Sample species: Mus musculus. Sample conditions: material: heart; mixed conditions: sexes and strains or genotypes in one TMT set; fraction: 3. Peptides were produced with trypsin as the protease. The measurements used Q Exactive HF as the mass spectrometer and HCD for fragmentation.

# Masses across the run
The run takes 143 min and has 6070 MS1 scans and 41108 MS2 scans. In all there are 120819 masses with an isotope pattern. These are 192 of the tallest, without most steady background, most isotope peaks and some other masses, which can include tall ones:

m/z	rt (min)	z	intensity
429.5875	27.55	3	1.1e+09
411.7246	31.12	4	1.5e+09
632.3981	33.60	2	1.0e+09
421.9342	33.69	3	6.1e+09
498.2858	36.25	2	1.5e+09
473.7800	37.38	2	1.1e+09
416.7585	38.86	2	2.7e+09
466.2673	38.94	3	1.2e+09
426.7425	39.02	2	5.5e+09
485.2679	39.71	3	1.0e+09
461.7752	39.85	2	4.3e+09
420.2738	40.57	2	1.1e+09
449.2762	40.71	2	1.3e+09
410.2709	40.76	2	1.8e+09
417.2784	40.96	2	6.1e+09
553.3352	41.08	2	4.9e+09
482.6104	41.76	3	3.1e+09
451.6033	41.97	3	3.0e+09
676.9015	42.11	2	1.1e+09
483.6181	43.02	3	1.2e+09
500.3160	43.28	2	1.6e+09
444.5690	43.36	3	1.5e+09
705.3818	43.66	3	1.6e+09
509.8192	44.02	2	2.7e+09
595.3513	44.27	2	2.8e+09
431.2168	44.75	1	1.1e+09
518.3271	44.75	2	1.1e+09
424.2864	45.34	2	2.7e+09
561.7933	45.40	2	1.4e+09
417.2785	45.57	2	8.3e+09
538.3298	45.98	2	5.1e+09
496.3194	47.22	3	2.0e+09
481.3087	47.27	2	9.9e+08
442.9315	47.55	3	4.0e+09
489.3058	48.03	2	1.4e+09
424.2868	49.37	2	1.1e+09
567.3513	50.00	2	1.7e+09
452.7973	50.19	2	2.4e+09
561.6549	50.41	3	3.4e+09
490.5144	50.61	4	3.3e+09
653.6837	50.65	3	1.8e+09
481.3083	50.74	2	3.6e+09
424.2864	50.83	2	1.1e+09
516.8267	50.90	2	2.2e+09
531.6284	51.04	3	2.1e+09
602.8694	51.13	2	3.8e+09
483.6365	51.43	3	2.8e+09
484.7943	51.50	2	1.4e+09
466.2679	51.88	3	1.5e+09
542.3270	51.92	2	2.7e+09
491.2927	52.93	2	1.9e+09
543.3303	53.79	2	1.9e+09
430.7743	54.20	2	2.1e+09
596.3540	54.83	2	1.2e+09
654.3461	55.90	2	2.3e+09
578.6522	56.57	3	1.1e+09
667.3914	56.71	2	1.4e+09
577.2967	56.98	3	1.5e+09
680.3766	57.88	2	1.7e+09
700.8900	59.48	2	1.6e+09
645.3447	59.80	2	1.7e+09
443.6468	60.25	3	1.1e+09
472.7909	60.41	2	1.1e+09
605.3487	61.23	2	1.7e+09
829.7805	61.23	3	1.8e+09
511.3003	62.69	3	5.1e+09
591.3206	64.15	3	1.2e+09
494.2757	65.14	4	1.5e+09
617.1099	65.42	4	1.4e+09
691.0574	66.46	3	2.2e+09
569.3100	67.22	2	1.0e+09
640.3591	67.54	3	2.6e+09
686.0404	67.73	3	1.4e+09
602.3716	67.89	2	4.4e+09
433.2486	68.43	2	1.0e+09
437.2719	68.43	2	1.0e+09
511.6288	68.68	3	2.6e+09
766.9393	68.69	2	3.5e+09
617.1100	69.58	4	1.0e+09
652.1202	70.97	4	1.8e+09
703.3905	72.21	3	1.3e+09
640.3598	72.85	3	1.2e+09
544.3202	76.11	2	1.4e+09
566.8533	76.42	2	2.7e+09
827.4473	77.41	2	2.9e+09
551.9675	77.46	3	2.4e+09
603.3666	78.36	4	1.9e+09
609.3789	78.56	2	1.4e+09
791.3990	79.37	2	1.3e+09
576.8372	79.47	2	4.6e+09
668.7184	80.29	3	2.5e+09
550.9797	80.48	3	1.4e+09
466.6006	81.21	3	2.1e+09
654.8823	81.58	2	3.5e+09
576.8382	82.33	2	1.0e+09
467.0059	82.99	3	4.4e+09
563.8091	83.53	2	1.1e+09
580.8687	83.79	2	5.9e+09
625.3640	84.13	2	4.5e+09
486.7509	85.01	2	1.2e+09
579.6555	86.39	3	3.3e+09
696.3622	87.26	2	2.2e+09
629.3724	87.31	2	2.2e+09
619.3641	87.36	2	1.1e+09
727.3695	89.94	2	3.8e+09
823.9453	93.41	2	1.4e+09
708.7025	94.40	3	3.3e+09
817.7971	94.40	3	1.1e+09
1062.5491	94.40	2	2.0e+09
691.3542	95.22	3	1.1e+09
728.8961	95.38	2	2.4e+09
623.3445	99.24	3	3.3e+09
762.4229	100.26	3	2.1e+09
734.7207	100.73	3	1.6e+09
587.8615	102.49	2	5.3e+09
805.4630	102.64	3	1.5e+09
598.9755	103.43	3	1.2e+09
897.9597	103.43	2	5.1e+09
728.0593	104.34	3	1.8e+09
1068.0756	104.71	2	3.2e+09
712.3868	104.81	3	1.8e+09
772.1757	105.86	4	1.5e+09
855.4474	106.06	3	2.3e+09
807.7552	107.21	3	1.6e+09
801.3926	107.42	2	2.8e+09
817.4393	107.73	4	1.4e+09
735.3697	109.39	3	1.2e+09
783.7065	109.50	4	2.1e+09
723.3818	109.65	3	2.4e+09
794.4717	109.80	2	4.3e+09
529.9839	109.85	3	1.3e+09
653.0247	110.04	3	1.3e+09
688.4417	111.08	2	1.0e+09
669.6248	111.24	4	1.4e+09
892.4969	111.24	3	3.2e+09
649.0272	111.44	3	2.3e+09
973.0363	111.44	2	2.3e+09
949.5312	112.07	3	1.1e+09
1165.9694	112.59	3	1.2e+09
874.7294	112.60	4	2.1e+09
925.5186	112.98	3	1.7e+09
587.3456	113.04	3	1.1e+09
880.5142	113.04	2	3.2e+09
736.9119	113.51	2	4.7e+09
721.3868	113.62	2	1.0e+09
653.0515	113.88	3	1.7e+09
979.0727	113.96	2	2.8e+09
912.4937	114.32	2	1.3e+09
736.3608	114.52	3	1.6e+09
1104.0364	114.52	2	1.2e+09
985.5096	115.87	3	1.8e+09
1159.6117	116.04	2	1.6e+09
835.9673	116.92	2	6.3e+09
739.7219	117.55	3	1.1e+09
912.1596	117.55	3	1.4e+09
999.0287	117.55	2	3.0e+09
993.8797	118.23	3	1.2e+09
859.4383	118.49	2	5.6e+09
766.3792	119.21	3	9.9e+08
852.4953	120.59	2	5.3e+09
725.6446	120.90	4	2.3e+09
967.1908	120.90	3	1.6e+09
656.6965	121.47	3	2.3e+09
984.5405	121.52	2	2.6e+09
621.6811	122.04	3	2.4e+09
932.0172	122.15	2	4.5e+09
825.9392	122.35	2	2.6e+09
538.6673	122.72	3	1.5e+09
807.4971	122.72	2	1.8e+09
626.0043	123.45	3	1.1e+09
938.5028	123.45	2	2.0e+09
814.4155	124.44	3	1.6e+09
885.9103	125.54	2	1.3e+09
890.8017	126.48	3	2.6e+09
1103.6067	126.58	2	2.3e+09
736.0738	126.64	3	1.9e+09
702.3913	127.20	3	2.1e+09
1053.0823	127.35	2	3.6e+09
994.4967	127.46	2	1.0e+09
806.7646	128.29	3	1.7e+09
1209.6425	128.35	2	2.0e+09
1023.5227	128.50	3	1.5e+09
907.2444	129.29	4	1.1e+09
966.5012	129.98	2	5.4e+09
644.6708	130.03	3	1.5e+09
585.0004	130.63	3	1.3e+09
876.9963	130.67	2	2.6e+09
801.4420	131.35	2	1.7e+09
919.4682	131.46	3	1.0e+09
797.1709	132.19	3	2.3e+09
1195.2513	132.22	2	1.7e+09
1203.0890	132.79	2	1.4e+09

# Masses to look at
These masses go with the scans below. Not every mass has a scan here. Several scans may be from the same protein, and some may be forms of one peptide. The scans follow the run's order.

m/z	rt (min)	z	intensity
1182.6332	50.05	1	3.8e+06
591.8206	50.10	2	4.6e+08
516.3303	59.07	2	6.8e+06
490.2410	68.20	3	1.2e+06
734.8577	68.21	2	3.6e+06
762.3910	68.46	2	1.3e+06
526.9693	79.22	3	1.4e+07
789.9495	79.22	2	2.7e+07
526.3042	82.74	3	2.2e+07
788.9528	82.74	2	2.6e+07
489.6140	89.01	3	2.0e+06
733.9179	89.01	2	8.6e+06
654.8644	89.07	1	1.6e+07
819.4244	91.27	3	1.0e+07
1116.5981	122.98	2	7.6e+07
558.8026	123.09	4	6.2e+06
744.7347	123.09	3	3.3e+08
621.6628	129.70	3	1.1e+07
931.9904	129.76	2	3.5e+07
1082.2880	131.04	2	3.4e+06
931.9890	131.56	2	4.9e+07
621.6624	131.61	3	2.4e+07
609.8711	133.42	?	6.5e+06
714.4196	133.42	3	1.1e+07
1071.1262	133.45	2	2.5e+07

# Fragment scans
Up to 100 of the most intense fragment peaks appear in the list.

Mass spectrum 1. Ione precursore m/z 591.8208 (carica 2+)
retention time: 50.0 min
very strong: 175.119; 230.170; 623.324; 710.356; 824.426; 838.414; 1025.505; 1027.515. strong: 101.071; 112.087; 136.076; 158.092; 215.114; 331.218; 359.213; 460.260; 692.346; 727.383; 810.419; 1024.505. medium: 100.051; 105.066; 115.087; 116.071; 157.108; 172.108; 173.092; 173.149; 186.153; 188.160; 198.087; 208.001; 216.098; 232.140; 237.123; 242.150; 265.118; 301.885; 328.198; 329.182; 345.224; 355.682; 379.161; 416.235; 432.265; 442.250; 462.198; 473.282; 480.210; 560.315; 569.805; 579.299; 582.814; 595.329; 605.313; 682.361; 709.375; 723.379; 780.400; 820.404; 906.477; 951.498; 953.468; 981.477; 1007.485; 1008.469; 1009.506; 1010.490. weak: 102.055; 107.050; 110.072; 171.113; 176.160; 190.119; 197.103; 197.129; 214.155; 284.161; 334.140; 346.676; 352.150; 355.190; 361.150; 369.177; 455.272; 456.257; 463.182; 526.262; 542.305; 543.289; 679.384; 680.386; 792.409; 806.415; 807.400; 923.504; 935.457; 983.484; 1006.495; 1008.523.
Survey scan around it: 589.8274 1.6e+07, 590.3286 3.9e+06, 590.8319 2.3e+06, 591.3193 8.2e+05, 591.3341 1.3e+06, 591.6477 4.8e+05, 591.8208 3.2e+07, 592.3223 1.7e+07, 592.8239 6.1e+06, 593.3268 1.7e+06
Explained peaks:
y1 +R	175.119
y2 +G	232.140
y3 +L	345.224
y4 +Q	473.282
y5 +S	560.315
y6 +Y	723.379
y7 +T	824.426
b1 +(+229.16)-E	359.213
b2 +T	460.260
b3 +Y	623.324
b4 +S	710.356
b5 +Q	838.414
b6 +L	951.498
b7 +G	1008.523
y1-18	157.108
y1-17	158.092
y2-17	215.114
y3-17	328.198
y4-18	455.272
y4-17	456.257
y5-18	542.305
y5-17	543.289
y7-18	806.415
y7-17	807.400
b2-18	442.250
b3-18	605.313
b4-18	692.346
b5-18	820.404
a1	331.218
a2	432.265
a3	595.329
a4	682.361
a5	810.419
a6	923.504
p-18^2+	582.814
int. LG	171.113
int. SQ-18	198.087
int. QL-28	214.155
int. SQ	216.098
int. TY-28	237.123
int. QL	242.150
int. TY	265.118
int. SQL	329.182
int. TYS-18	334.140
int. TYS	352.150
int. YSQ-18	361.150
int. YSQ	379.161
int. TYSQ	480.210
immonium Q	101.071
immonium E	102.055
immonium R-17	112.087
immonium Y	136.076
intact tag	230.170
Best candidate: (+229.16)-ETYSQLGR, 0.99
From: Myosin regulatory light chain 2, atrial isoform (Myl7, Q9QVP4)

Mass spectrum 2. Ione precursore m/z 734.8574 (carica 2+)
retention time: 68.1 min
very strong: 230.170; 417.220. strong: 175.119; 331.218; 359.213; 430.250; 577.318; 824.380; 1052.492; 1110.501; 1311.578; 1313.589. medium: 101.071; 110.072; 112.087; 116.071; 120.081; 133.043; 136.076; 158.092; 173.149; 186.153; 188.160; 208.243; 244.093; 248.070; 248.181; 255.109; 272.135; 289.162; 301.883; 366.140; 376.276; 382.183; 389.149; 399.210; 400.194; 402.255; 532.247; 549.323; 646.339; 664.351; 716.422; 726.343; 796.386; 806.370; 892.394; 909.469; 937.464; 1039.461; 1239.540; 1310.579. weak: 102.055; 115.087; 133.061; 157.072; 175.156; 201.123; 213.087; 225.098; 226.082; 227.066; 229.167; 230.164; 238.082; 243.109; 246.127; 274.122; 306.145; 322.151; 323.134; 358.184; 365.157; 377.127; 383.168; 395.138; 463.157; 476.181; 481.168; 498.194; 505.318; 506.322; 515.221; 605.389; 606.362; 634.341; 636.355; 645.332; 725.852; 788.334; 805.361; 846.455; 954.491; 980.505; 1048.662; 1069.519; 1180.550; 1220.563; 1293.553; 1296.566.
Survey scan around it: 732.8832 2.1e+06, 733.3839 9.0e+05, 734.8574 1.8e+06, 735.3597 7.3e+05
Explained peaks:
y1 +R	175.119
y2 +N	289.162
y3 +Q	417.220
y4 +D	532.247
y5 +I	645.332
y6 +C(+57.02)	805.361
y7 +S	892.394
y8 +F	1039.461
y9 +A	1110.501
b1 +(+229.16)-E	359.213
b2 +A	430.250
b3 +F	577.318
b4 +S	664.351
b5 +C(+57.02)	824.380
b6 +I	937.464
b7 +D	1052.492
b8 +Q	1180.550
y1-17	158.092
y2-17	272.135
y3-18	399.210
y3-17	400.194
y4-17	515.221
y6-17	788.334
b4-18	646.339
b5-18	806.370
a1	331.218
a2	402.255
a3	549.323
a4	636.355
a5	796.386
a6	909.469
p-18^2+	725.852
p-17^2+	726.343
int. QN	243.109
int. DQ	244.093
int. C(+57.02)I-28	246.127
int. SC(+57.02)	248.070
int. C(+57.02)I	274.122
int. AFS	306.145
int. FSC(+57.02)-18	377.127
int. C(+57.02)ID	389.149
int. FSC(+57.02)	395.138
int. SC(+57.02)ID	476.181
immonium Q	101.071
immonium E	102.055
immonium R-17	112.087
immonium F	120.081
immonium C(cam)	133.043
intact tag	230.170
Best candidate: (+229.16)-EAFSC(+57.02)IDQNR, 0.99
From: Myosin regulatory light chain 2, atrial isoform (Myl7, Q9QVP4)

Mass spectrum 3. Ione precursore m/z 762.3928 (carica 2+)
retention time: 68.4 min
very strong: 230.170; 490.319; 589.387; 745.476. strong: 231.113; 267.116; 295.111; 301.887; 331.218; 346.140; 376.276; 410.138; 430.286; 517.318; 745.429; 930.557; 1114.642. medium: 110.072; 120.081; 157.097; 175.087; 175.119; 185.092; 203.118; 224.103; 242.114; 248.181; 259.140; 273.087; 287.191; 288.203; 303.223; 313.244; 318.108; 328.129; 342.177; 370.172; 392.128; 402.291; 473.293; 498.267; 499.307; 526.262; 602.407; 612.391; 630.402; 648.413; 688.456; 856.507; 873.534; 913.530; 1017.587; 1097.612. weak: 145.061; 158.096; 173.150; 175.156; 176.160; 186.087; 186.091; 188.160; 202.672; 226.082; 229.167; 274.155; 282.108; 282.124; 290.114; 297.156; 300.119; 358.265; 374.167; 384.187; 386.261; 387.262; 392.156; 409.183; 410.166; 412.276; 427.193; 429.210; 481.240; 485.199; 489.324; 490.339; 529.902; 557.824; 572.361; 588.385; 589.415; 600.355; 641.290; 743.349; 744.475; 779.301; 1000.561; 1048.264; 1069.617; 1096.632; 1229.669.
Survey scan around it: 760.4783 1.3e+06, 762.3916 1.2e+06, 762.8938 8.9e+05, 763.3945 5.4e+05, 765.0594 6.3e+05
Explained peaks:
y1 +K(+229.16)	376.276
y2 +N	490.319
y3 +V	589.387
y4 +V	688.456
y5 +G	745.476
y6 +Q	873.534
y7 +G	930.557
y8 +S	1017.587
y9 +P	1114.642
y9^2+	557.824
y10 +D	1229.669
b2 +M(+15.99)F	295.111
b3 +D	410.138
b7	779.301
y1-18	358.265
y2-17	473.293
y3-17	572.361
y6-17	856.507
y7-17	913.530
y8-17	1000.561
y9-18	1096.632
y9-17	1097.612
b2-64	231.113
b3-64	346.140
b3-18	392.128
a2	267.116
int. SG	145.061
int. GV	157.097
int. PS	185.092
int. GQ	186.087
int. PSG-18	224.103
int. PSG	242.114
int. DPS-18	282.108
int. DPS	300.119
int. GQGV	342.177
int. PSGQ	370.172
int. PSGQG	427.193
int. PSGQGV	526.262
immonium F	120.081
intact tag	230.170
Best candidate: M(+15.99)FDPSGQGVVNK(+229.16), 0.99
From: Myosin regulatory light chain 2, atrial isoform (Myl7, Q9QVP4)

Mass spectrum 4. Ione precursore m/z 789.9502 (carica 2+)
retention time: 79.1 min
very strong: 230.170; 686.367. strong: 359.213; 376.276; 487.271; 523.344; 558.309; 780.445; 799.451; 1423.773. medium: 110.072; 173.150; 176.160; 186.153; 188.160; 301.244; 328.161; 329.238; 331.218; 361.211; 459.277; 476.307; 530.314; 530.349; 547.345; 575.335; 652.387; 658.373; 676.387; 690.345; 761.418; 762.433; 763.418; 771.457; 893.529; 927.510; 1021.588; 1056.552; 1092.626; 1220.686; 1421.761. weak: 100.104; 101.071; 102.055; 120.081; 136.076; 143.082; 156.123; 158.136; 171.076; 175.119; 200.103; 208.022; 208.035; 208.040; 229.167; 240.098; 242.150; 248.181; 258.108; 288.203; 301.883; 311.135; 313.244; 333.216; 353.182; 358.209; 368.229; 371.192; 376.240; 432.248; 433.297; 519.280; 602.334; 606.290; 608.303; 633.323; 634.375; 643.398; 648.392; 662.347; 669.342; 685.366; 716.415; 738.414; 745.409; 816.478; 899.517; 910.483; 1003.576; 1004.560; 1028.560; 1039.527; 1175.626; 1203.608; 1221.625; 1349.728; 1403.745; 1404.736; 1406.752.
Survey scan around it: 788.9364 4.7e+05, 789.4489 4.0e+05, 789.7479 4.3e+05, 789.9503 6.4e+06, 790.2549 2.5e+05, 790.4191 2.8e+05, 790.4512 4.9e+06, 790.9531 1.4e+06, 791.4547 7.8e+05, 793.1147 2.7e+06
Explained peaks:
y1 +K(+229.16)	376.276
y2 +F	523.344
y3 +E	652.387
y4 +Q	780.445
y5 +I	893.529
y6 +Q	1021.588
y7 +A	1092.626
y8 +Q	1220.686
b1 +(+229.16)-E	359.213
b2 +Q	487.271
b3 +A	558.309
b4 +Q	686.367
b5 +I	799.451
b6 +Q	927.510
b7 +E	1056.552
y3-18	634.375
y4-18	762.433
y4-17	763.418
y6-18	1003.576
y6-17	1004.560
y8-17^2+	602.334
b4-17	669.342
b6-17	910.483
b7-17	1039.527
a1	331.218
a2	459.277
a3	530.314
a4	658.373
a5	771.457
a6	899.517
a7	1028.560
int. QA	200.103
int. QE-18	240.098
int. QI	242.150
int. QE	258.108
int. QAQ	328.161
int. IQE-18	353.182
int. IQE	371.192
immonium Q	101.071
immonium E	102.055
immonium F	120.081
intact tag	230.170
Best candidate: (+229.16)-EQAQIQEFK(+229.16), 0.99
From: Myosin regulatory light chain 2, atrial isoform (Myl7, Q9QVP4)

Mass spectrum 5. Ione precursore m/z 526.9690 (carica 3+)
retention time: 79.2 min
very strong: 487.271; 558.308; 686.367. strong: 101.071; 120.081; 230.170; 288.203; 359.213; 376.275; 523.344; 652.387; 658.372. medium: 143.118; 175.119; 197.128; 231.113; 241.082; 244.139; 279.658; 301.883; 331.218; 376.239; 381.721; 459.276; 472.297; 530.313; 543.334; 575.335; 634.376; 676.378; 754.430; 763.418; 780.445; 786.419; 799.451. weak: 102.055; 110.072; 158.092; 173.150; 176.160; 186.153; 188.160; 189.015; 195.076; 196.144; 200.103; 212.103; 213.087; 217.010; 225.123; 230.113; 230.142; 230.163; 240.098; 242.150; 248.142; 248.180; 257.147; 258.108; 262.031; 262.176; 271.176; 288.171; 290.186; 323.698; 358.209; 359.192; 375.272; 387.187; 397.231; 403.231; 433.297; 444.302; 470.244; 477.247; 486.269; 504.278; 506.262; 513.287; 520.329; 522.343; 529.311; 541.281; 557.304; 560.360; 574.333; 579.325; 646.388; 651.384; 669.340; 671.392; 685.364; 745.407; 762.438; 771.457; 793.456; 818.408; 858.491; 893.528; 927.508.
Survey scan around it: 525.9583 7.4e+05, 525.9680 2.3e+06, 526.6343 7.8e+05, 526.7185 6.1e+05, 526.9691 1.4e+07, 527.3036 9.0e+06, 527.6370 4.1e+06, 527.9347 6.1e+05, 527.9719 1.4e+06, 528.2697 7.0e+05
The same neutral mass as scan 4, in a different charge state and at about the same time. Recurring here: that scan's b4, b5, b6, y1, y2, y3, y4 and y5.
Explained peaks:
y1 +K(+229.16)	376.275
y2 +F	523.344
y2^2+	262.176
y3 +E	652.387
y4 +Q	780.445
y5 +I	893.528
b1 +(+229.16)-E	359.213
b2 +Q	487.271
b3 +A	558.308
b4 +Q	686.367
b5 +I	799.451
b6 +Q	927.508
y3-18	634.376
y4-18	762.438
y4-17	763.418
y4-18^2+	381.721
b2-17	470.244
b3-17	541.281
b4-17	669.340
a1	331.218
a2	459.276
a3	530.313
a4	658.372
a5	771.457
int. QA	200.103
int. QE-28	230.113
int. QE-18	240.098
int. QI	242.150
int. QE	258.108
immonium Q	101.071
immonium E	102.055
immonium F	120.081
intact tag	230.170
Best candidate: (+229.16)-EQAQIQEFK(+229.16), 0.99
From: Myosin regulatory light chain 2, atrial isoform (Myl7, Q9QVP4)

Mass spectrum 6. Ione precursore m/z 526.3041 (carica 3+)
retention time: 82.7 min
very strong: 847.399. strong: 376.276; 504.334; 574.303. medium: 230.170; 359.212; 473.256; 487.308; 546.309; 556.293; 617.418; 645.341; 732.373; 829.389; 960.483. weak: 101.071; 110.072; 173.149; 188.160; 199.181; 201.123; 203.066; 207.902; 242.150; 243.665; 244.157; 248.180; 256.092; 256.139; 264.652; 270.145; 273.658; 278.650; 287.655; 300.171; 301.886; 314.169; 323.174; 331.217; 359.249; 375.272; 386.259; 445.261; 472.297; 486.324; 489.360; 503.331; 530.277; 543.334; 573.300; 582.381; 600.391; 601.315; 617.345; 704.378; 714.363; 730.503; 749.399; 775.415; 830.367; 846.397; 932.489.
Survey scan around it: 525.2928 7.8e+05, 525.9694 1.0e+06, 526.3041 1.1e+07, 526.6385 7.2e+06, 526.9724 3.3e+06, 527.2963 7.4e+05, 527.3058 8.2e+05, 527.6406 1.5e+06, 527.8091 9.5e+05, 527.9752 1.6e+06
Explained peaks:
y1 +K(+229.16)	376.276
y2 +Q	504.334
y3 +L	617.418
y4 +I	730.503
b1 +(+229.16)-E	359.212
b2 +N	473.256
b3 +T	574.303
b4 +A	645.341
b5 +S	732.373
b6 +D	847.399
b7 +I	960.483
y1-17	359.249
y2-18	486.324
y2-17	487.308
y2-17^2+	244.157
y3-17	600.391
b3-18	556.293
b5-18	714.363
b6-18	829.389
b6-17	830.367
a1	331.217
a2	445.261
a3	546.309
a4	617.345
a5	704.378
a7	932.489
int. SD	203.066
int. LQ	242.150
immonium Q	101.071
intact tag	230.170
Best candidate: (+229.16)-ENTASDILQK(+229.16), 0.99
From: DnaJ homolog subfamily C member 11 (Dnajc11, Q5U458)

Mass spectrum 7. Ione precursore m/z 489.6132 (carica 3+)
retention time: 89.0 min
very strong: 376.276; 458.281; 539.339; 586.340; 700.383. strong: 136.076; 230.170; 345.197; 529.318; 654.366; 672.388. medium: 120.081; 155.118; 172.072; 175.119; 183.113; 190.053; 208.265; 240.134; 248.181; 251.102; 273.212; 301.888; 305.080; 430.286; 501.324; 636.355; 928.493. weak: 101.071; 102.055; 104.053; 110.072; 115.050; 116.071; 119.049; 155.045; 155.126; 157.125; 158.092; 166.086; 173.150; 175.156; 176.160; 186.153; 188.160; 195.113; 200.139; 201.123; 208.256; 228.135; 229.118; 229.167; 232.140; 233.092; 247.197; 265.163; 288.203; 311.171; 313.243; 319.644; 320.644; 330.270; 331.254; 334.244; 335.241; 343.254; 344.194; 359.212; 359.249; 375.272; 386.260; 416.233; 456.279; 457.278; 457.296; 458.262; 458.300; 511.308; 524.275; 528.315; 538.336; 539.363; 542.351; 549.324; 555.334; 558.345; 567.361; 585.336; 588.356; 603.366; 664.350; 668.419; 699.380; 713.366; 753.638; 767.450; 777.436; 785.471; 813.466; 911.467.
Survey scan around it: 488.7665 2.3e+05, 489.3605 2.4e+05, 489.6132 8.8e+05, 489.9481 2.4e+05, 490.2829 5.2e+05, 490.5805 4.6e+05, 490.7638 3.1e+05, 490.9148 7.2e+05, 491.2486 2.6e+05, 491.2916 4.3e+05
Explained peaks:
y1 +K(+229.16)	376.276
y2 +Y	539.339
y3 +D	654.366
y4 +I	767.450
b1 +(+229.16)-D	345.197
b2 +L	458.281
b3 +A	529.318
b4 +G	586.340
b5 +N	700.383
b6 +I	813.466
b7 +D	928.493
y1-17	359.249
y3-18	636.355
b3-18	511.308
b7-17	911.467
a2	430.286
a3	501.324
a4	558.345
a5	672.388
a6	785.471
int. GN	172.072
int. NI-28	200.139
int. ID-28	201.123
int. NI	228.135
int. ID	229.118
immonium Y	136.076
intact tag	230.170
Best candidate: (+229.16)-DLAGNIDYK(+229.16), 0.99
From: Myosin regulatory light chain 2, atrial isoform (Myl7, Q9QVP4)

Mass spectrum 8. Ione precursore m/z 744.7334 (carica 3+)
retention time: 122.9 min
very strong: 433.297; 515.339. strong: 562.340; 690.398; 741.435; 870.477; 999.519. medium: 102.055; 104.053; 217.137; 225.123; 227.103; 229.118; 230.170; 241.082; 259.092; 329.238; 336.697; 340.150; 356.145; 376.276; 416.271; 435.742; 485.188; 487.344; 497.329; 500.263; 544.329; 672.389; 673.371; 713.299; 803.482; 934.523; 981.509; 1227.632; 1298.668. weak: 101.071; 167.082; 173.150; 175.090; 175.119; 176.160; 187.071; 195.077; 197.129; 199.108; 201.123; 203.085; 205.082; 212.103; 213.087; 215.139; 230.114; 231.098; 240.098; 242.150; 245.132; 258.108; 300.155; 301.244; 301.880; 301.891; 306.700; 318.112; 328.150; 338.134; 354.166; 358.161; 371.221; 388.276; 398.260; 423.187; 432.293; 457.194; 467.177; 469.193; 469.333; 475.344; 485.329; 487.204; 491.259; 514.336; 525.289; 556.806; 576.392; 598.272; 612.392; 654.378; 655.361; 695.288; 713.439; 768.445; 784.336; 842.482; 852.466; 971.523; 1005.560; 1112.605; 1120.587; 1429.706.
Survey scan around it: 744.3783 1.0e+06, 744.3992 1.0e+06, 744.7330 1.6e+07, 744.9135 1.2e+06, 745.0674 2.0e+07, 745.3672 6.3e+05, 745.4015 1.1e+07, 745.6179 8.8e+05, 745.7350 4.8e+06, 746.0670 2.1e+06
Explained peaks:
y1 +K(+229.16)	376.276
y2 +G	433.297
y3 +E	562.340
y4 +Q	690.398
y5 +L	803.482
y6 +M	934.523
y7 +A	1005.560
y8 +D	1120.587
b1 +(+229.16)-V	329.238
b2 +S	416.271
b3 +V	515.339
b4 +P	612.392
b5 +E	741.435
b6 +E	870.477
b7 +E	999.519
b8 +L	1112.605
b9 +D	1227.632
b10 +A	1298.668
b11 +M	1429.706
y3-18	544.329
y4-18	672.389
y4-17	673.371
y4-18^2+	336.697
b2-18	398.260
b3-18	497.329
b6-18	852.466
b7-18	981.509
a1	301.244
a2	388.276
a3	487.344
a5	713.439
a6	842.482
a7	971.523
int. AM-28	175.090
int. DA	187.071
int. VP	197.129
int. PE-28	199.108
int. LD-28	201.123
int. AM	203.085
int. ML-28	217.137
int. PE	227.103
int. LD	229.118
int. QE-28	230.114
int. EE-28	231.098
int. QE-18	240.098
int. EE-18	241.082
int. LQ	242.150
int. ML	245.132
int. QE	258.108
int. EE	259.092
int. LDA	300.155
int. DAM	318.112
int. PEE-18	338.134
int. ELD-18	340.150
int. PEE	356.145
int. ELD	358.161
int. PEEE	485.188
int. EELD	487.204
int. PEEEL	598.272
int. PEEELD	713.299
immonium Q	101.071
immonium E	102.055
immonium M	104.053
intact tag	230.170
Best candidate: (+229.16)-VSVPEEELDAMLQEGK(+229.16), 0.99
From: Myosin regulatory light chain 2, atrial isoform (Myl7, Q9QVP4)

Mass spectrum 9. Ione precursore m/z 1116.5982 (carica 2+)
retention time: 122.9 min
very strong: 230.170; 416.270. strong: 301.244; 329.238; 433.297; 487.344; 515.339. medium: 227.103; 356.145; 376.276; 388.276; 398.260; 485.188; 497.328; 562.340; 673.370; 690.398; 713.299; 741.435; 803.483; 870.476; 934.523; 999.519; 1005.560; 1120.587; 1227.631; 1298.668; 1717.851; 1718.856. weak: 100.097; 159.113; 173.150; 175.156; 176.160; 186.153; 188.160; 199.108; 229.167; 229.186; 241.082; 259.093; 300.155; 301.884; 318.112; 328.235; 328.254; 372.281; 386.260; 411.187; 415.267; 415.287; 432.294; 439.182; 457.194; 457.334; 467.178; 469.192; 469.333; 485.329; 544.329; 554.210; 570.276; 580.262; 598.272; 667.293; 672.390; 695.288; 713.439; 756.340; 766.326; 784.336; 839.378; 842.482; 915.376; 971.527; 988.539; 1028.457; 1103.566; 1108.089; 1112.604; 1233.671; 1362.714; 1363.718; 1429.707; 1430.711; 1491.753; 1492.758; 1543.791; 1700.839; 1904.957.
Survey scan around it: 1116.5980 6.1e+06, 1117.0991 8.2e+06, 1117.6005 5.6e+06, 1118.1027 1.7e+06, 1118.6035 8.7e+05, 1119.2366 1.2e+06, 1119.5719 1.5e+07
Same neutral mass as scan 8, in a different charge state and at about the same time. Recurring here: scan 8's y1, y2, y3, y4, y5, y6, y7 and y8.
Explained peaks:
y1 +K(+229.16)	376.276
y2 +G	433.297
y3 +E	562.340
y4 +Q	690.398
y5 +L	803.483
y6 +M	934.523
y7 +A	1005.560
y8 +D	1120.587
y9 +L	1233.671
y10 +E	1362.714
y11 +E	1491.753
y13 +PE	1717.851
b1 +(+229.16)-V	329.238
b2 +S	416.270
b3 +V	515.339
b5 +PE	741.435
b6 +E	870.476
b7 +E	999.519
b8 +L	1112.604
b9 +D	1227.631
b10 +A	1298.668
b11 +M	1429.707
y2-18	415.287
y3-18	544.329
y4-18	672.390
y4-17	673.370
y7-17	988.539
y8-17	1103.566
y13-17	1700.839
b2-18	398.260
b3-18	497.328
a1	301.244
a2	388.276
a3	487.344
a5	713.439
a6	842.482
a7	971.527
p-17^2+	1108.089
int. PE-28	199.108
int. PE	227.103
int. EE-18	241.082
int. EE	259.093
int. LDA	300.155
int. DAM	318.112
int. PEE	356.145
int. PEEE	485.188
int. PEEEL	598.272
int. PEEELD	713.299
intact tag	230.170
y10 isotope	1363.718
b11 isotope	1430.711
y11 isotope	1492.758
y13 isotope	1718.856
Best candidate: (+229.16)-VSVPEEELDAMLQEGK(+229.16), 0.99
From: Myosin regulatory light chain 2, atrial isoform (Myl7, Q9QVP4)

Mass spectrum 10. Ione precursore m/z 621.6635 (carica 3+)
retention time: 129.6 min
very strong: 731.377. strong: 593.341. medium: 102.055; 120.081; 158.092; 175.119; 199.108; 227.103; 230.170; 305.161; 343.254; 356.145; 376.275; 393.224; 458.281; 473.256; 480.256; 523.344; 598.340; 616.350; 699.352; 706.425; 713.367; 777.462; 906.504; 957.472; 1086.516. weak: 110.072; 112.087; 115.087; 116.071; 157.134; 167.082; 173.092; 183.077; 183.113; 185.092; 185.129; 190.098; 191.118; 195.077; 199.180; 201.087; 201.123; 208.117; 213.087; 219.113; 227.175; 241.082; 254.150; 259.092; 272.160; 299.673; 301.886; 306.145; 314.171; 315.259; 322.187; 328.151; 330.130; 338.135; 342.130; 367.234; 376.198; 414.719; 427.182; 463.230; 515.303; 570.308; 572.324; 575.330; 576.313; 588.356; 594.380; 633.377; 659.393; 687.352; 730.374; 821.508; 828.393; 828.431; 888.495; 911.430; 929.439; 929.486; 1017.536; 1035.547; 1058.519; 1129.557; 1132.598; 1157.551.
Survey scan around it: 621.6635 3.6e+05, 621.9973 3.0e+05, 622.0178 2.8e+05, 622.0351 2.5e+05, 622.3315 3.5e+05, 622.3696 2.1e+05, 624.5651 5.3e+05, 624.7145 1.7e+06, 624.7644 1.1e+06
Explained peaks:
y1 +R	175.119
y2 +F	322.187
y3 +A	393.224
y4 +S	480.256
y5 +L	593.341
y6 +I	706.425
y7 +A	777.462
y8 +E	906.504
y9 +E	1035.547
y10 +P	1132.598
b1 +(+229.16)-L	343.254
b2 +N(+0.98)	458.281
b3 +G	515.303
b4 +T	616.350
b5 +D	731.377
b6 +P	828.431
b7 +E	957.472
b8 +E	1086.516
b9 +A	1157.551
y1-17	158.092
y2-17	305.161
y3-17	376.198
y4-17	463.230
y5-18	575.330
y5-17	576.313
y8-18	888.495
y9-18	1017.536
b4-18	598.340
b5-18	713.367
a1	315.259
a4	588.356
a8	1058.519
a9	1129.557
int. AI-28	157.134
int. EA-28	173.092
int. EA-18	183.077
int. LS-18	183.113
int. DP-28	185.092
int. AI	185.129
int. AF-28	191.118
int. PE-28	199.108
int. IL-28	199.180
int. EA	201.087
int. LS	201.123
int. DP	213.087
int. AF	219.113
int. PE	227.103
int. IL	227.175
int. EE-18	241.082
int. LSA-18	254.150
int. EE	259.092
int. LSA	272.160
int. SAF	306.145
int. EAI	314.171
int. EEA	330.130
int. PEE-18	338.135
int. DPE	342.130
int. PEE	356.145
int. PEEA	427.182
immonium E	102.055
immonium R-17	112.087
immonium F	120.081
intact tag	230.170
Best candidate: (+229.16)-LN(+0.98)GTDPEEAILSAFR, 0.99
From: Myosin regulatory light chain 2, atrial isoform (Myl7, Q9QVP4)

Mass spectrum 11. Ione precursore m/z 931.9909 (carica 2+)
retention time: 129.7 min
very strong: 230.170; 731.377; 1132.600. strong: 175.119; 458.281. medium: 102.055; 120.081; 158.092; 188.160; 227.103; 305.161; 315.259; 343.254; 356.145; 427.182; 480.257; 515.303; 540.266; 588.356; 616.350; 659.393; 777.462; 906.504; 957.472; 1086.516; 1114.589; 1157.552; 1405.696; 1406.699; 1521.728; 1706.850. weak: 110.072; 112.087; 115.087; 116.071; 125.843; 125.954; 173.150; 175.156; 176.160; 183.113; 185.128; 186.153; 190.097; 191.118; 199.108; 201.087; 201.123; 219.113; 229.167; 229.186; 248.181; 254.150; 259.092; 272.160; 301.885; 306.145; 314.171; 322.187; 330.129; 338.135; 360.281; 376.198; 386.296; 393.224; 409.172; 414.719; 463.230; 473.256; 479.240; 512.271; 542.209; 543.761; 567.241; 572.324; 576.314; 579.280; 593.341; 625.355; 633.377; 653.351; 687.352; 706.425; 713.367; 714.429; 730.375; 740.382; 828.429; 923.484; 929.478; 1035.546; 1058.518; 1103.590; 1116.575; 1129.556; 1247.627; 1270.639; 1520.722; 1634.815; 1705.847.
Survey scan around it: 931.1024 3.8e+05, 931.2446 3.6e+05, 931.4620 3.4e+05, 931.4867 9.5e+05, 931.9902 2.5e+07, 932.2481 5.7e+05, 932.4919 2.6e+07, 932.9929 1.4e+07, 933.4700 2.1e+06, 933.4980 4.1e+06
The same neutral mass as scan 10, at another charge and at about the same time. Shared peaks include that scan's y3, y4, y5, y6, y7, y8, y9 and y10.
Explained peaks:
y1 +R	175.119
y2 +F	322.187
y3 +A	393.224
y4 +S	480.257
y5 +L	593.341
y6 +I	706.425
y7 +A	777.462
y8 +E	906.504
y9 +E	1035.546
y10 +P	1132.600
y11 +D	1247.627
y13 +GT	1405.696
y14 +N(+0.98)	1520.722
b1 +(+229.16)-L	343.254
b2 +N(+0.98)	458.281
b3 +G	515.303
b4 +T	616.350
b5 +D	731.377
b6 +P	828.429
b7 +E	957.472
b8 +E	1086.516
b9 +A	1157.552
b10 +I	1270.639
y1-17	158.092
y2-17	305.161
y3-17	376.198
y4-17	463.230
y5-17	576.314
y10-18	1114.589
b5-18	713.367
a1	315.259
a4	588.356
a7	929.478
a8	1058.518
a9	1129.556
p-17^2+	923.484
int. LS-18	183.113
int. AI	185.128
int. AF-28	191.118
int. PE-28	199.108
int. EA	201.087
int. LS	201.123
int. AF	219.113
int. PE	227.103
int. LSA-18	254.150
int. EE	259.092
int. LSA	272.160
int. SAF	306.145
int. EAI	314.171
int. EEA	330.129
int. PEE-18	338.135
int. PEE	356.145
int. PEEA	427.182
int. PEEAI	540.266
int. PEEAIL	653.351
immonium E	102.055
immonium R-17	112.087
immonium F	120.081
intact tag	230.170
y13 isotope	1406.699
Best candidate: (+229.16)-LN(+0.98)GTDPEEAILSAFR, 0.99
From: Myosin regulatory light chain 2, atrial isoform (Myl7, Q9QVP4)

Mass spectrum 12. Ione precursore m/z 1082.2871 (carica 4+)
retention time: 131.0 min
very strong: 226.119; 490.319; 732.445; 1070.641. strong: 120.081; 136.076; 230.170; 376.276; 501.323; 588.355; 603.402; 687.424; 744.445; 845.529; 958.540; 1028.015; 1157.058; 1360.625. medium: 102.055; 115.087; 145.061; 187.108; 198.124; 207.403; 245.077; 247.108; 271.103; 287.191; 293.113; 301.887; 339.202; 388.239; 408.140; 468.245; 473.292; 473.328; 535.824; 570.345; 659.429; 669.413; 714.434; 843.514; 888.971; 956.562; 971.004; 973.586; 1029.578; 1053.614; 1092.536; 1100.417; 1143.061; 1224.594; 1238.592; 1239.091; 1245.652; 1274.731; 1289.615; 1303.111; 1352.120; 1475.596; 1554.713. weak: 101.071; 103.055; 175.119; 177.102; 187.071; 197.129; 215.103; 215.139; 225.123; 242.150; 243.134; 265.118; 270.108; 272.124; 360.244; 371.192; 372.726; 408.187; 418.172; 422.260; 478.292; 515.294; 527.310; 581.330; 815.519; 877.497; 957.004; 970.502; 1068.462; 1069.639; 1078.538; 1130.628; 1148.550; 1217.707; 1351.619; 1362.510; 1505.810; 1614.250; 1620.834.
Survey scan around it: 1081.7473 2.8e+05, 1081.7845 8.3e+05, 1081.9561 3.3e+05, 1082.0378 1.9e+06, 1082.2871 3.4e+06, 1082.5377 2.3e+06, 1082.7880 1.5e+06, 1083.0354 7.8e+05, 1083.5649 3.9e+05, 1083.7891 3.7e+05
Explained peaks:
y1 +K(+229.16)	376.276
y2 +N	490.319
y3 +I	603.402
y4 +E	732.445
y5 +I	845.529
y6 +Q	973.586
y7 +P	1070.641
y7^2+	535.824
y8 +F	1217.707
y9 +G	1274.731
b1 +(+229.16)-G	287.191
b2 +T	388.239
b3 +I	501.323
b4 +S	588.355
b5 +V	687.424
b6 +G	744.445
b7 +V	843.514
b8 +D	958.540
b9 +A	1029.578
b10 +T	1130.628
b11 +D	1245.652
b13 +LF	1505.810
b14 +D	1620.834
b15^2+ +R	888.971
b16^2+ +Y	970.502
b17^2+ +D	1028.015
b18^2+ +E	1092.536
b19^2+ +E	1157.058
b20^2+ +Y	1238.592
b21^2+ +E	1303.111
b22^2+ +D	1360.625
y2-17	473.292
y4-18	714.434
y6-17	956.562
y6-18^2+	478.292
y7-17	1053.614
y7-17^2+	527.310
b4-18	570.345
b5-18	669.413
b19-17^2+	1148.550
b22-18^2+	1351.619
b22-17^2+	1352.120
a2	360.244
a3	473.328
a5	659.429
a7	815.519
int. SG	145.061
int. DA	187.071
int. SV	187.108
int. TI-18	197.129
int. PQ-28	198.124
int. VD	215.103
int. TI	215.139
int. IE-18	225.123
int. PQ	226.119
int. QI	242.150
int. IE	243.134
int. DE	245.077
int. EY-28	265.118
int. GVD	272.124
int. EY	293.113
int. PQI	339.202
int. QIE	371.192
int. YDE	408.140
int. PQIE	468.245
int. PQIEI	581.330
immonium Q	101.071
immonium E	102.055
immonium F	120.081
immonium Y	136.076
intact tag	230.170
b16^2+ isotope	971.004
b20^2+ isotope	1239.091
Best candidate: (+229.16)-GTISVGVDATDLFDRYDEEYEDVSGSGFPQIEINK(+229.16) at M+2, 0.99
From: DnaJ homolog subfamily C member 11 (Dnajc11, Q5U458)

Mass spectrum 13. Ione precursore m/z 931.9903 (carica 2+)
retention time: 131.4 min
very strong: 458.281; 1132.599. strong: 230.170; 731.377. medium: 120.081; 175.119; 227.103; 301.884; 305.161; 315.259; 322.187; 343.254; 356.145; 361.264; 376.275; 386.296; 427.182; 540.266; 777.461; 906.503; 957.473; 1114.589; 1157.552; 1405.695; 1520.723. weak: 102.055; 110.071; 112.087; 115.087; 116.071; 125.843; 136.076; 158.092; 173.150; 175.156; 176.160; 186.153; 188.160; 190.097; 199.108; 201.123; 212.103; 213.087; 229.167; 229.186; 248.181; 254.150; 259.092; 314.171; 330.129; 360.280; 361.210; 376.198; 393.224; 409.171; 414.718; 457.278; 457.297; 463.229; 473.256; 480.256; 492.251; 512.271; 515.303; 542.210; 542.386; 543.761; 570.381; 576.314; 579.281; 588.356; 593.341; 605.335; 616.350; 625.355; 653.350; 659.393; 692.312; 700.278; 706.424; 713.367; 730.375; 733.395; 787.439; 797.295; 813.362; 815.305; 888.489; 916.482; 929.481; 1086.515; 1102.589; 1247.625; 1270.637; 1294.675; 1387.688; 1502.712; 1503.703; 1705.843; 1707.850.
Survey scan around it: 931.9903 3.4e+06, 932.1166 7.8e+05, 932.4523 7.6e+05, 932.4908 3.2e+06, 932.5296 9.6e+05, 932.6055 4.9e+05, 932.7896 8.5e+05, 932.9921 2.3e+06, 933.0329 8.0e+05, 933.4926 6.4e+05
The same precursor as scan 11, but 2 min later. Recurring here: scan 11's y5, y6, y7, y8, y10, y11, y13 and y14.
Explained peaks:
y1 +R	175.119
y2 +F	322.187
y3 +A	393.224
y4 +S	480.256
y5 +L	593.341
y6 +I	706.424
y7 +A	777.461
y8 +E	906.503
y10 +PE	1132.599
y11 +D	1247.625
y13 +GT	1405.695
y14 +N(+0.98)	1520.723
b1 +(+229.16)-L	343.254
b2 +N(+0.98)	458.281
b3 +G	515.303
b4 +T	616.350
b5 +D	731.377
b7 +PE	957.473
b8 +E	1086.515
b9 +A	1157.552
b10 +I	1270.637
y1-17	158.092
y2-17	305.161
y3-17	376.198
y4-17	463.229
y5-17	576.314
y8-18	888.489
y10-18	1114.589
y13-18	1387.688
y14-18	1502.712
y14-17	1503.703
b5-18	713.367
a1	315.259
a4	588.356
a7	929.481
int. PE-28	199.108
int. LS	201.123
int. DP	213.087
int. PE	227.103
int. EE	259.092
int. EAI	314.171
int. EEA	330.129
int. PEE	356.145
int. PEEA	427.182
int. PEEAI	540.266
int. PEEAIL	653.350
immonium E	102.055
immonium R-17	112.087
immonium F	120.081
intact tag	230.170
Best candidate: (+229.16)-LN(+0.98)GTDPEEAILSAFR, 0.99
From: Myosin regulatory light chain 2, atrial isoform (Myl7, Q9QVP4)

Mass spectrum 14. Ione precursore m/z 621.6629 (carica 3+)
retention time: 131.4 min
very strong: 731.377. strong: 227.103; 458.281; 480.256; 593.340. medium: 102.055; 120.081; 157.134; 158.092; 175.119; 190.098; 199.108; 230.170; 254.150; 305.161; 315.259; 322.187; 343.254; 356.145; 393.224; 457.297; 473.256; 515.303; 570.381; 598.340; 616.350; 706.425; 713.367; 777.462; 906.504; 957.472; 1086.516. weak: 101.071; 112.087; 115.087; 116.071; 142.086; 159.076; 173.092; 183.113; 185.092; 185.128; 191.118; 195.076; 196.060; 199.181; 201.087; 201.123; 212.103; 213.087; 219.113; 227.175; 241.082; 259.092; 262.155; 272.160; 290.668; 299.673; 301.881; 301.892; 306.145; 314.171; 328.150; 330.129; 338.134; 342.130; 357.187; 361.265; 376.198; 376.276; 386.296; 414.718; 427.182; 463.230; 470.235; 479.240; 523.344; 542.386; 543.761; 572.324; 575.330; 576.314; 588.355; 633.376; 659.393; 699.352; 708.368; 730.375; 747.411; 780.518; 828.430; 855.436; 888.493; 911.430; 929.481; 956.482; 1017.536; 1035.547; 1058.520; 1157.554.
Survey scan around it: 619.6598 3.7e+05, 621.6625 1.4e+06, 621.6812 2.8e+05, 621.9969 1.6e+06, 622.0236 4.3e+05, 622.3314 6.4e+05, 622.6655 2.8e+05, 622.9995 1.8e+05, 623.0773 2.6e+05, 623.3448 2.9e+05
Same neutral mass as scan 11, at another charge, but 2 min later. Shared peaks include scan 11's y2, y3, y4, y5, y6, y7, y8 and y9.
Explained peaks:
y1 +R	175.119
y2 +F	322.187
y3 +A	393.224
y4 +S	480.256
y5 +L	593.340
y6 +I	706.425
y7 +A	777.462
y8 +E	906.504
y9 +E	1035.547
b1 +(+229.16)-L	343.254
b2 +N(+0.98)	458.281
b3 +G	515.303
b4 +T	616.350
b5 +D	731.377
b6 +P	828.430
b7 +E	957.472
b8 +E	1086.516
b9 +A	1157.554
y1-17	158.092
y2-17	305.161
y3-17	376.198
y4-17	463.230
y5-18	575.330
y5-17	576.314
y8-18	888.493
y9-18	1017.536
b4-18	598.340
b5-18	713.367
a1	315.259
a4	588.355
a7	929.481
a8	1058.520
int. AI-28	157.134
int. GT	159.076
int. EA-28	173.092
int. LS-18	183.113
int. DP-28	185.092
int. AI	185.128
int. AF-28	191.118
int. PE-28	199.108
int. IL-28	199.181
int. EA	201.087
int. LS	201.123
int. DP	213.087
int. AF	219.113
int. PE	227.103
int. IL	227.175
int. EE-18	241.082
int. LSA-18	254.150
int. EE	259.092
int. LSA	272.160
int. SAF	306.145
int. EAI	314.171
int. EEA	330.129
int. PEE-18	338.134
int. DPE	342.130
int. PEE	356.145
int. PEEA	427.182
immonium E	102.055
immonium R-17	112.087
immonium F	120.081
intact tag	230.170
Best candidate: (+229.16)-LN(+0.98)GTDPEEAILSAFR, 0.98
From: Myosin regulatory light chain 2, atrial isoform (Myl7, Q9QVP4)

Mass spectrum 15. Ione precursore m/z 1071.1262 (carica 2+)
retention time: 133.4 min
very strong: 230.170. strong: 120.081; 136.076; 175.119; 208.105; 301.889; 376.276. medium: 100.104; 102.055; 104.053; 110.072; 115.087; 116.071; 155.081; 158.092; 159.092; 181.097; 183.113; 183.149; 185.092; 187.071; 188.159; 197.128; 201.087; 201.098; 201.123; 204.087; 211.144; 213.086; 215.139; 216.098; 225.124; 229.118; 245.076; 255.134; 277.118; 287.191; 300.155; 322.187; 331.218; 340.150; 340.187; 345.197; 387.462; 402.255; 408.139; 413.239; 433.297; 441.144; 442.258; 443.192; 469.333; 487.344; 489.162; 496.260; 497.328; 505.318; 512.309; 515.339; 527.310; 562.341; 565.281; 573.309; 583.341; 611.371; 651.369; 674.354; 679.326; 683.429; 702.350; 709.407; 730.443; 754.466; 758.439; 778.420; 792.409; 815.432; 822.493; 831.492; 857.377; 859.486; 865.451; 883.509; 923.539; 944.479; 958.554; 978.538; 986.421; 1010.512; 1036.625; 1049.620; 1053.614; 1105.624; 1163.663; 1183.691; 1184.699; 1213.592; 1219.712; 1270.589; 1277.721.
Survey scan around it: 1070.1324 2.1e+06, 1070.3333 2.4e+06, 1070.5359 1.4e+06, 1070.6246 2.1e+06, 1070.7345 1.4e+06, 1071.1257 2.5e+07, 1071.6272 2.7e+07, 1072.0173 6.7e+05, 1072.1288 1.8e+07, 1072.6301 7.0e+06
Explained peaks:
y1 +K(+229.16)	376.276
y2 +E	505.318
y3 +G	562.341
y4 +F	709.407
y5 +L	822.493
y6 +T	923.539
y7 +L	1036.625
y8 +F	1183.691
b1 +(+229.16)-G	287.191
b3 +PI	497.328
b4 +N	611.371
b5 +F	758.439
b6 +T	859.486
b7 +V	958.554
b8 +F	1105.624
y8-18^2+	583.341
a3	469.333
a5	730.443
a6	831.492
immonium E	102.055
immonium F	120.081
intact tag	230.170
y8 isotope	1184.699
Best candidate: (+229.16)-GPINFTVFLTLFGEK(+229.16), 0.99
From: Myosin regulatory light chain 2, atrial isoform (Myl7, Q9QVP4)

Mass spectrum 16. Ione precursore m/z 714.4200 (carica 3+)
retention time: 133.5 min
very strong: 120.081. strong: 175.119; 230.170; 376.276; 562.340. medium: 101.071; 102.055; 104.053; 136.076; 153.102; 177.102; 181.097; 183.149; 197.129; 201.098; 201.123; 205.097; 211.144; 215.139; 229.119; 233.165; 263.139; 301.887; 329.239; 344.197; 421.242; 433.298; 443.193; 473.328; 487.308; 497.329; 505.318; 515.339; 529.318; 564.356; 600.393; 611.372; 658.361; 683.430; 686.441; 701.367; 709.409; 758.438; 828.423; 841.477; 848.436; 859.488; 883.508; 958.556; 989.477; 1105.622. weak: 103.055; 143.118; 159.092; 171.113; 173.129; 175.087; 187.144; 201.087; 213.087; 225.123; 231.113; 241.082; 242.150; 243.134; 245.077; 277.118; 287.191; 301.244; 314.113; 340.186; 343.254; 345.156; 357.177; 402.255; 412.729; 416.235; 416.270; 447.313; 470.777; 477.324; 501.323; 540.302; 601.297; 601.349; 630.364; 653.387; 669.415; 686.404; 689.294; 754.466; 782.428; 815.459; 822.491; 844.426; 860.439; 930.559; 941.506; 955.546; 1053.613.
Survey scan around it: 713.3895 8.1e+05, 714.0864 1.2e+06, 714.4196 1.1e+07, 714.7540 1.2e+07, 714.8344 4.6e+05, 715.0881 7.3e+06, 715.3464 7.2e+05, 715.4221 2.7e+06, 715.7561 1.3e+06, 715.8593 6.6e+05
Same neutral mass as scan 15, at another charge and at about the same time. The peaks in common include that scan's b6, b7, b8, y1, y2, y3, y4 and y5.
Explained peaks:
y1 +K(+229.16)	376.276
y2 +E	505.318
y3 +G	562.340
y4 +F	709.409
y5 +L	822.491
b1 +(+229.16)-G	287.191
b3 +PI	497.329
b4 +N	611.372
b5 +F	758.438
b6 +T	859.488
b7 +V	958.556
b8 +F	1105.622
y2-18	487.308
b6-18	841.477
a7	930.559
immonium E	102.055
immonium F	120.081
intact tag	230.170
Best candidate: (+229.16)-GPINFTVFLTLFGEK(+229.16), 0.99
From: Myosin regulatory light chain 2, atrial isoform (Myl7, Q9QVP4)

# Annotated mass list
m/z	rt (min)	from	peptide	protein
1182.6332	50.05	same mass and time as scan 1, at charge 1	(+229.16)-ETYSQLGR	Myl7
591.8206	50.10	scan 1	(+229.16)-ETYSQLGR	Myl7
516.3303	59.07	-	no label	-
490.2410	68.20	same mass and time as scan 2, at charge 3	(+229.16)-EAFSC(+57.02)IDQNR	Myl7
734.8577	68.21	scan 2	(+229.16)-EAFSC(+57.02)IDQNR	Myl7
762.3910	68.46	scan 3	M(+15.99)FDPSGQGVVNK(+229.16)	Myl7
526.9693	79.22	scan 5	(+229.16)-EQAQIQEFK(+229.16)	Myl7
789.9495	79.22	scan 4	(+229.16)-EQAQIQEFK(+229.16)	Myl7
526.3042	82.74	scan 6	(+229.16)-ENTASDILQK(+229.16)	Dnajc11
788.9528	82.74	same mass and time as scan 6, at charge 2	(+229.16)-ENTASDILQK(+229.16)	Dnajc11
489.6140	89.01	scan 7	(+229.16)-DLAGNIDYK(+229.16)	Myl7
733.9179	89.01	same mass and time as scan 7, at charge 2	(+229.16)-DLAGNIDYK(+229.16)	Myl7
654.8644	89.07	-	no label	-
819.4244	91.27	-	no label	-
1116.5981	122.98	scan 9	(+229.16)-VSVPEEELDAMLQEGK(+229.16)	Myl7
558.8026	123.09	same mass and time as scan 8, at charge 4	(+229.16)-VSVPEEELDAMLQEGK(+229.16)	Myl7
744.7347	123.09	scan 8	(+229.16)-VSVPEEELDAMLQEGK(+229.16)	Myl7
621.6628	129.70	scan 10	(+229.16)-LN(+0.98)GTDPEEAILSAFR	Myl7
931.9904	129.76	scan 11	(+229.16)-LN(+0.98)GTDPEEAILSAFR	Myl7
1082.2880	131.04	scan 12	(+229.16)-GTISVGVDATDLFDRYDEEYEDVSGSGFPQIEINK(+229.16) at M+2	Dnajc11
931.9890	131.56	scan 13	(+229.16)-LN(+0.98)GTDPEEAILSAFR	Myl7
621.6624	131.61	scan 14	(+229.16)-LN(+0.98)GTDPEEAILSAFR	Myl7
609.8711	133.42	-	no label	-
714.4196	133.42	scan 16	(+229.16)-GPINFTVFLTLFGEK(+229.16)	Myl7
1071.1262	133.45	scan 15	(+229.16)-GPINFTVFLTLFGEK(+229.16)	Myl7

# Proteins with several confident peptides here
- Scans 1, 2, 3, 4, 5, 7, 8, 9, 10, 11, 13, 14, 15 and 16: 8 peptides of Myosin regulatory light chain 2, atrial isoform (Myl7, Q9QVP4). These scans cover residues 30-48, 59-124 and 153-161 of its 175 residues.
- Scans 6 and 12: 2 peptides of DnaJ homolog subfamily C member 11 (Dnajc11, Q5U458). These scans cover residues 127-161 and 425-434 of its 559 residues.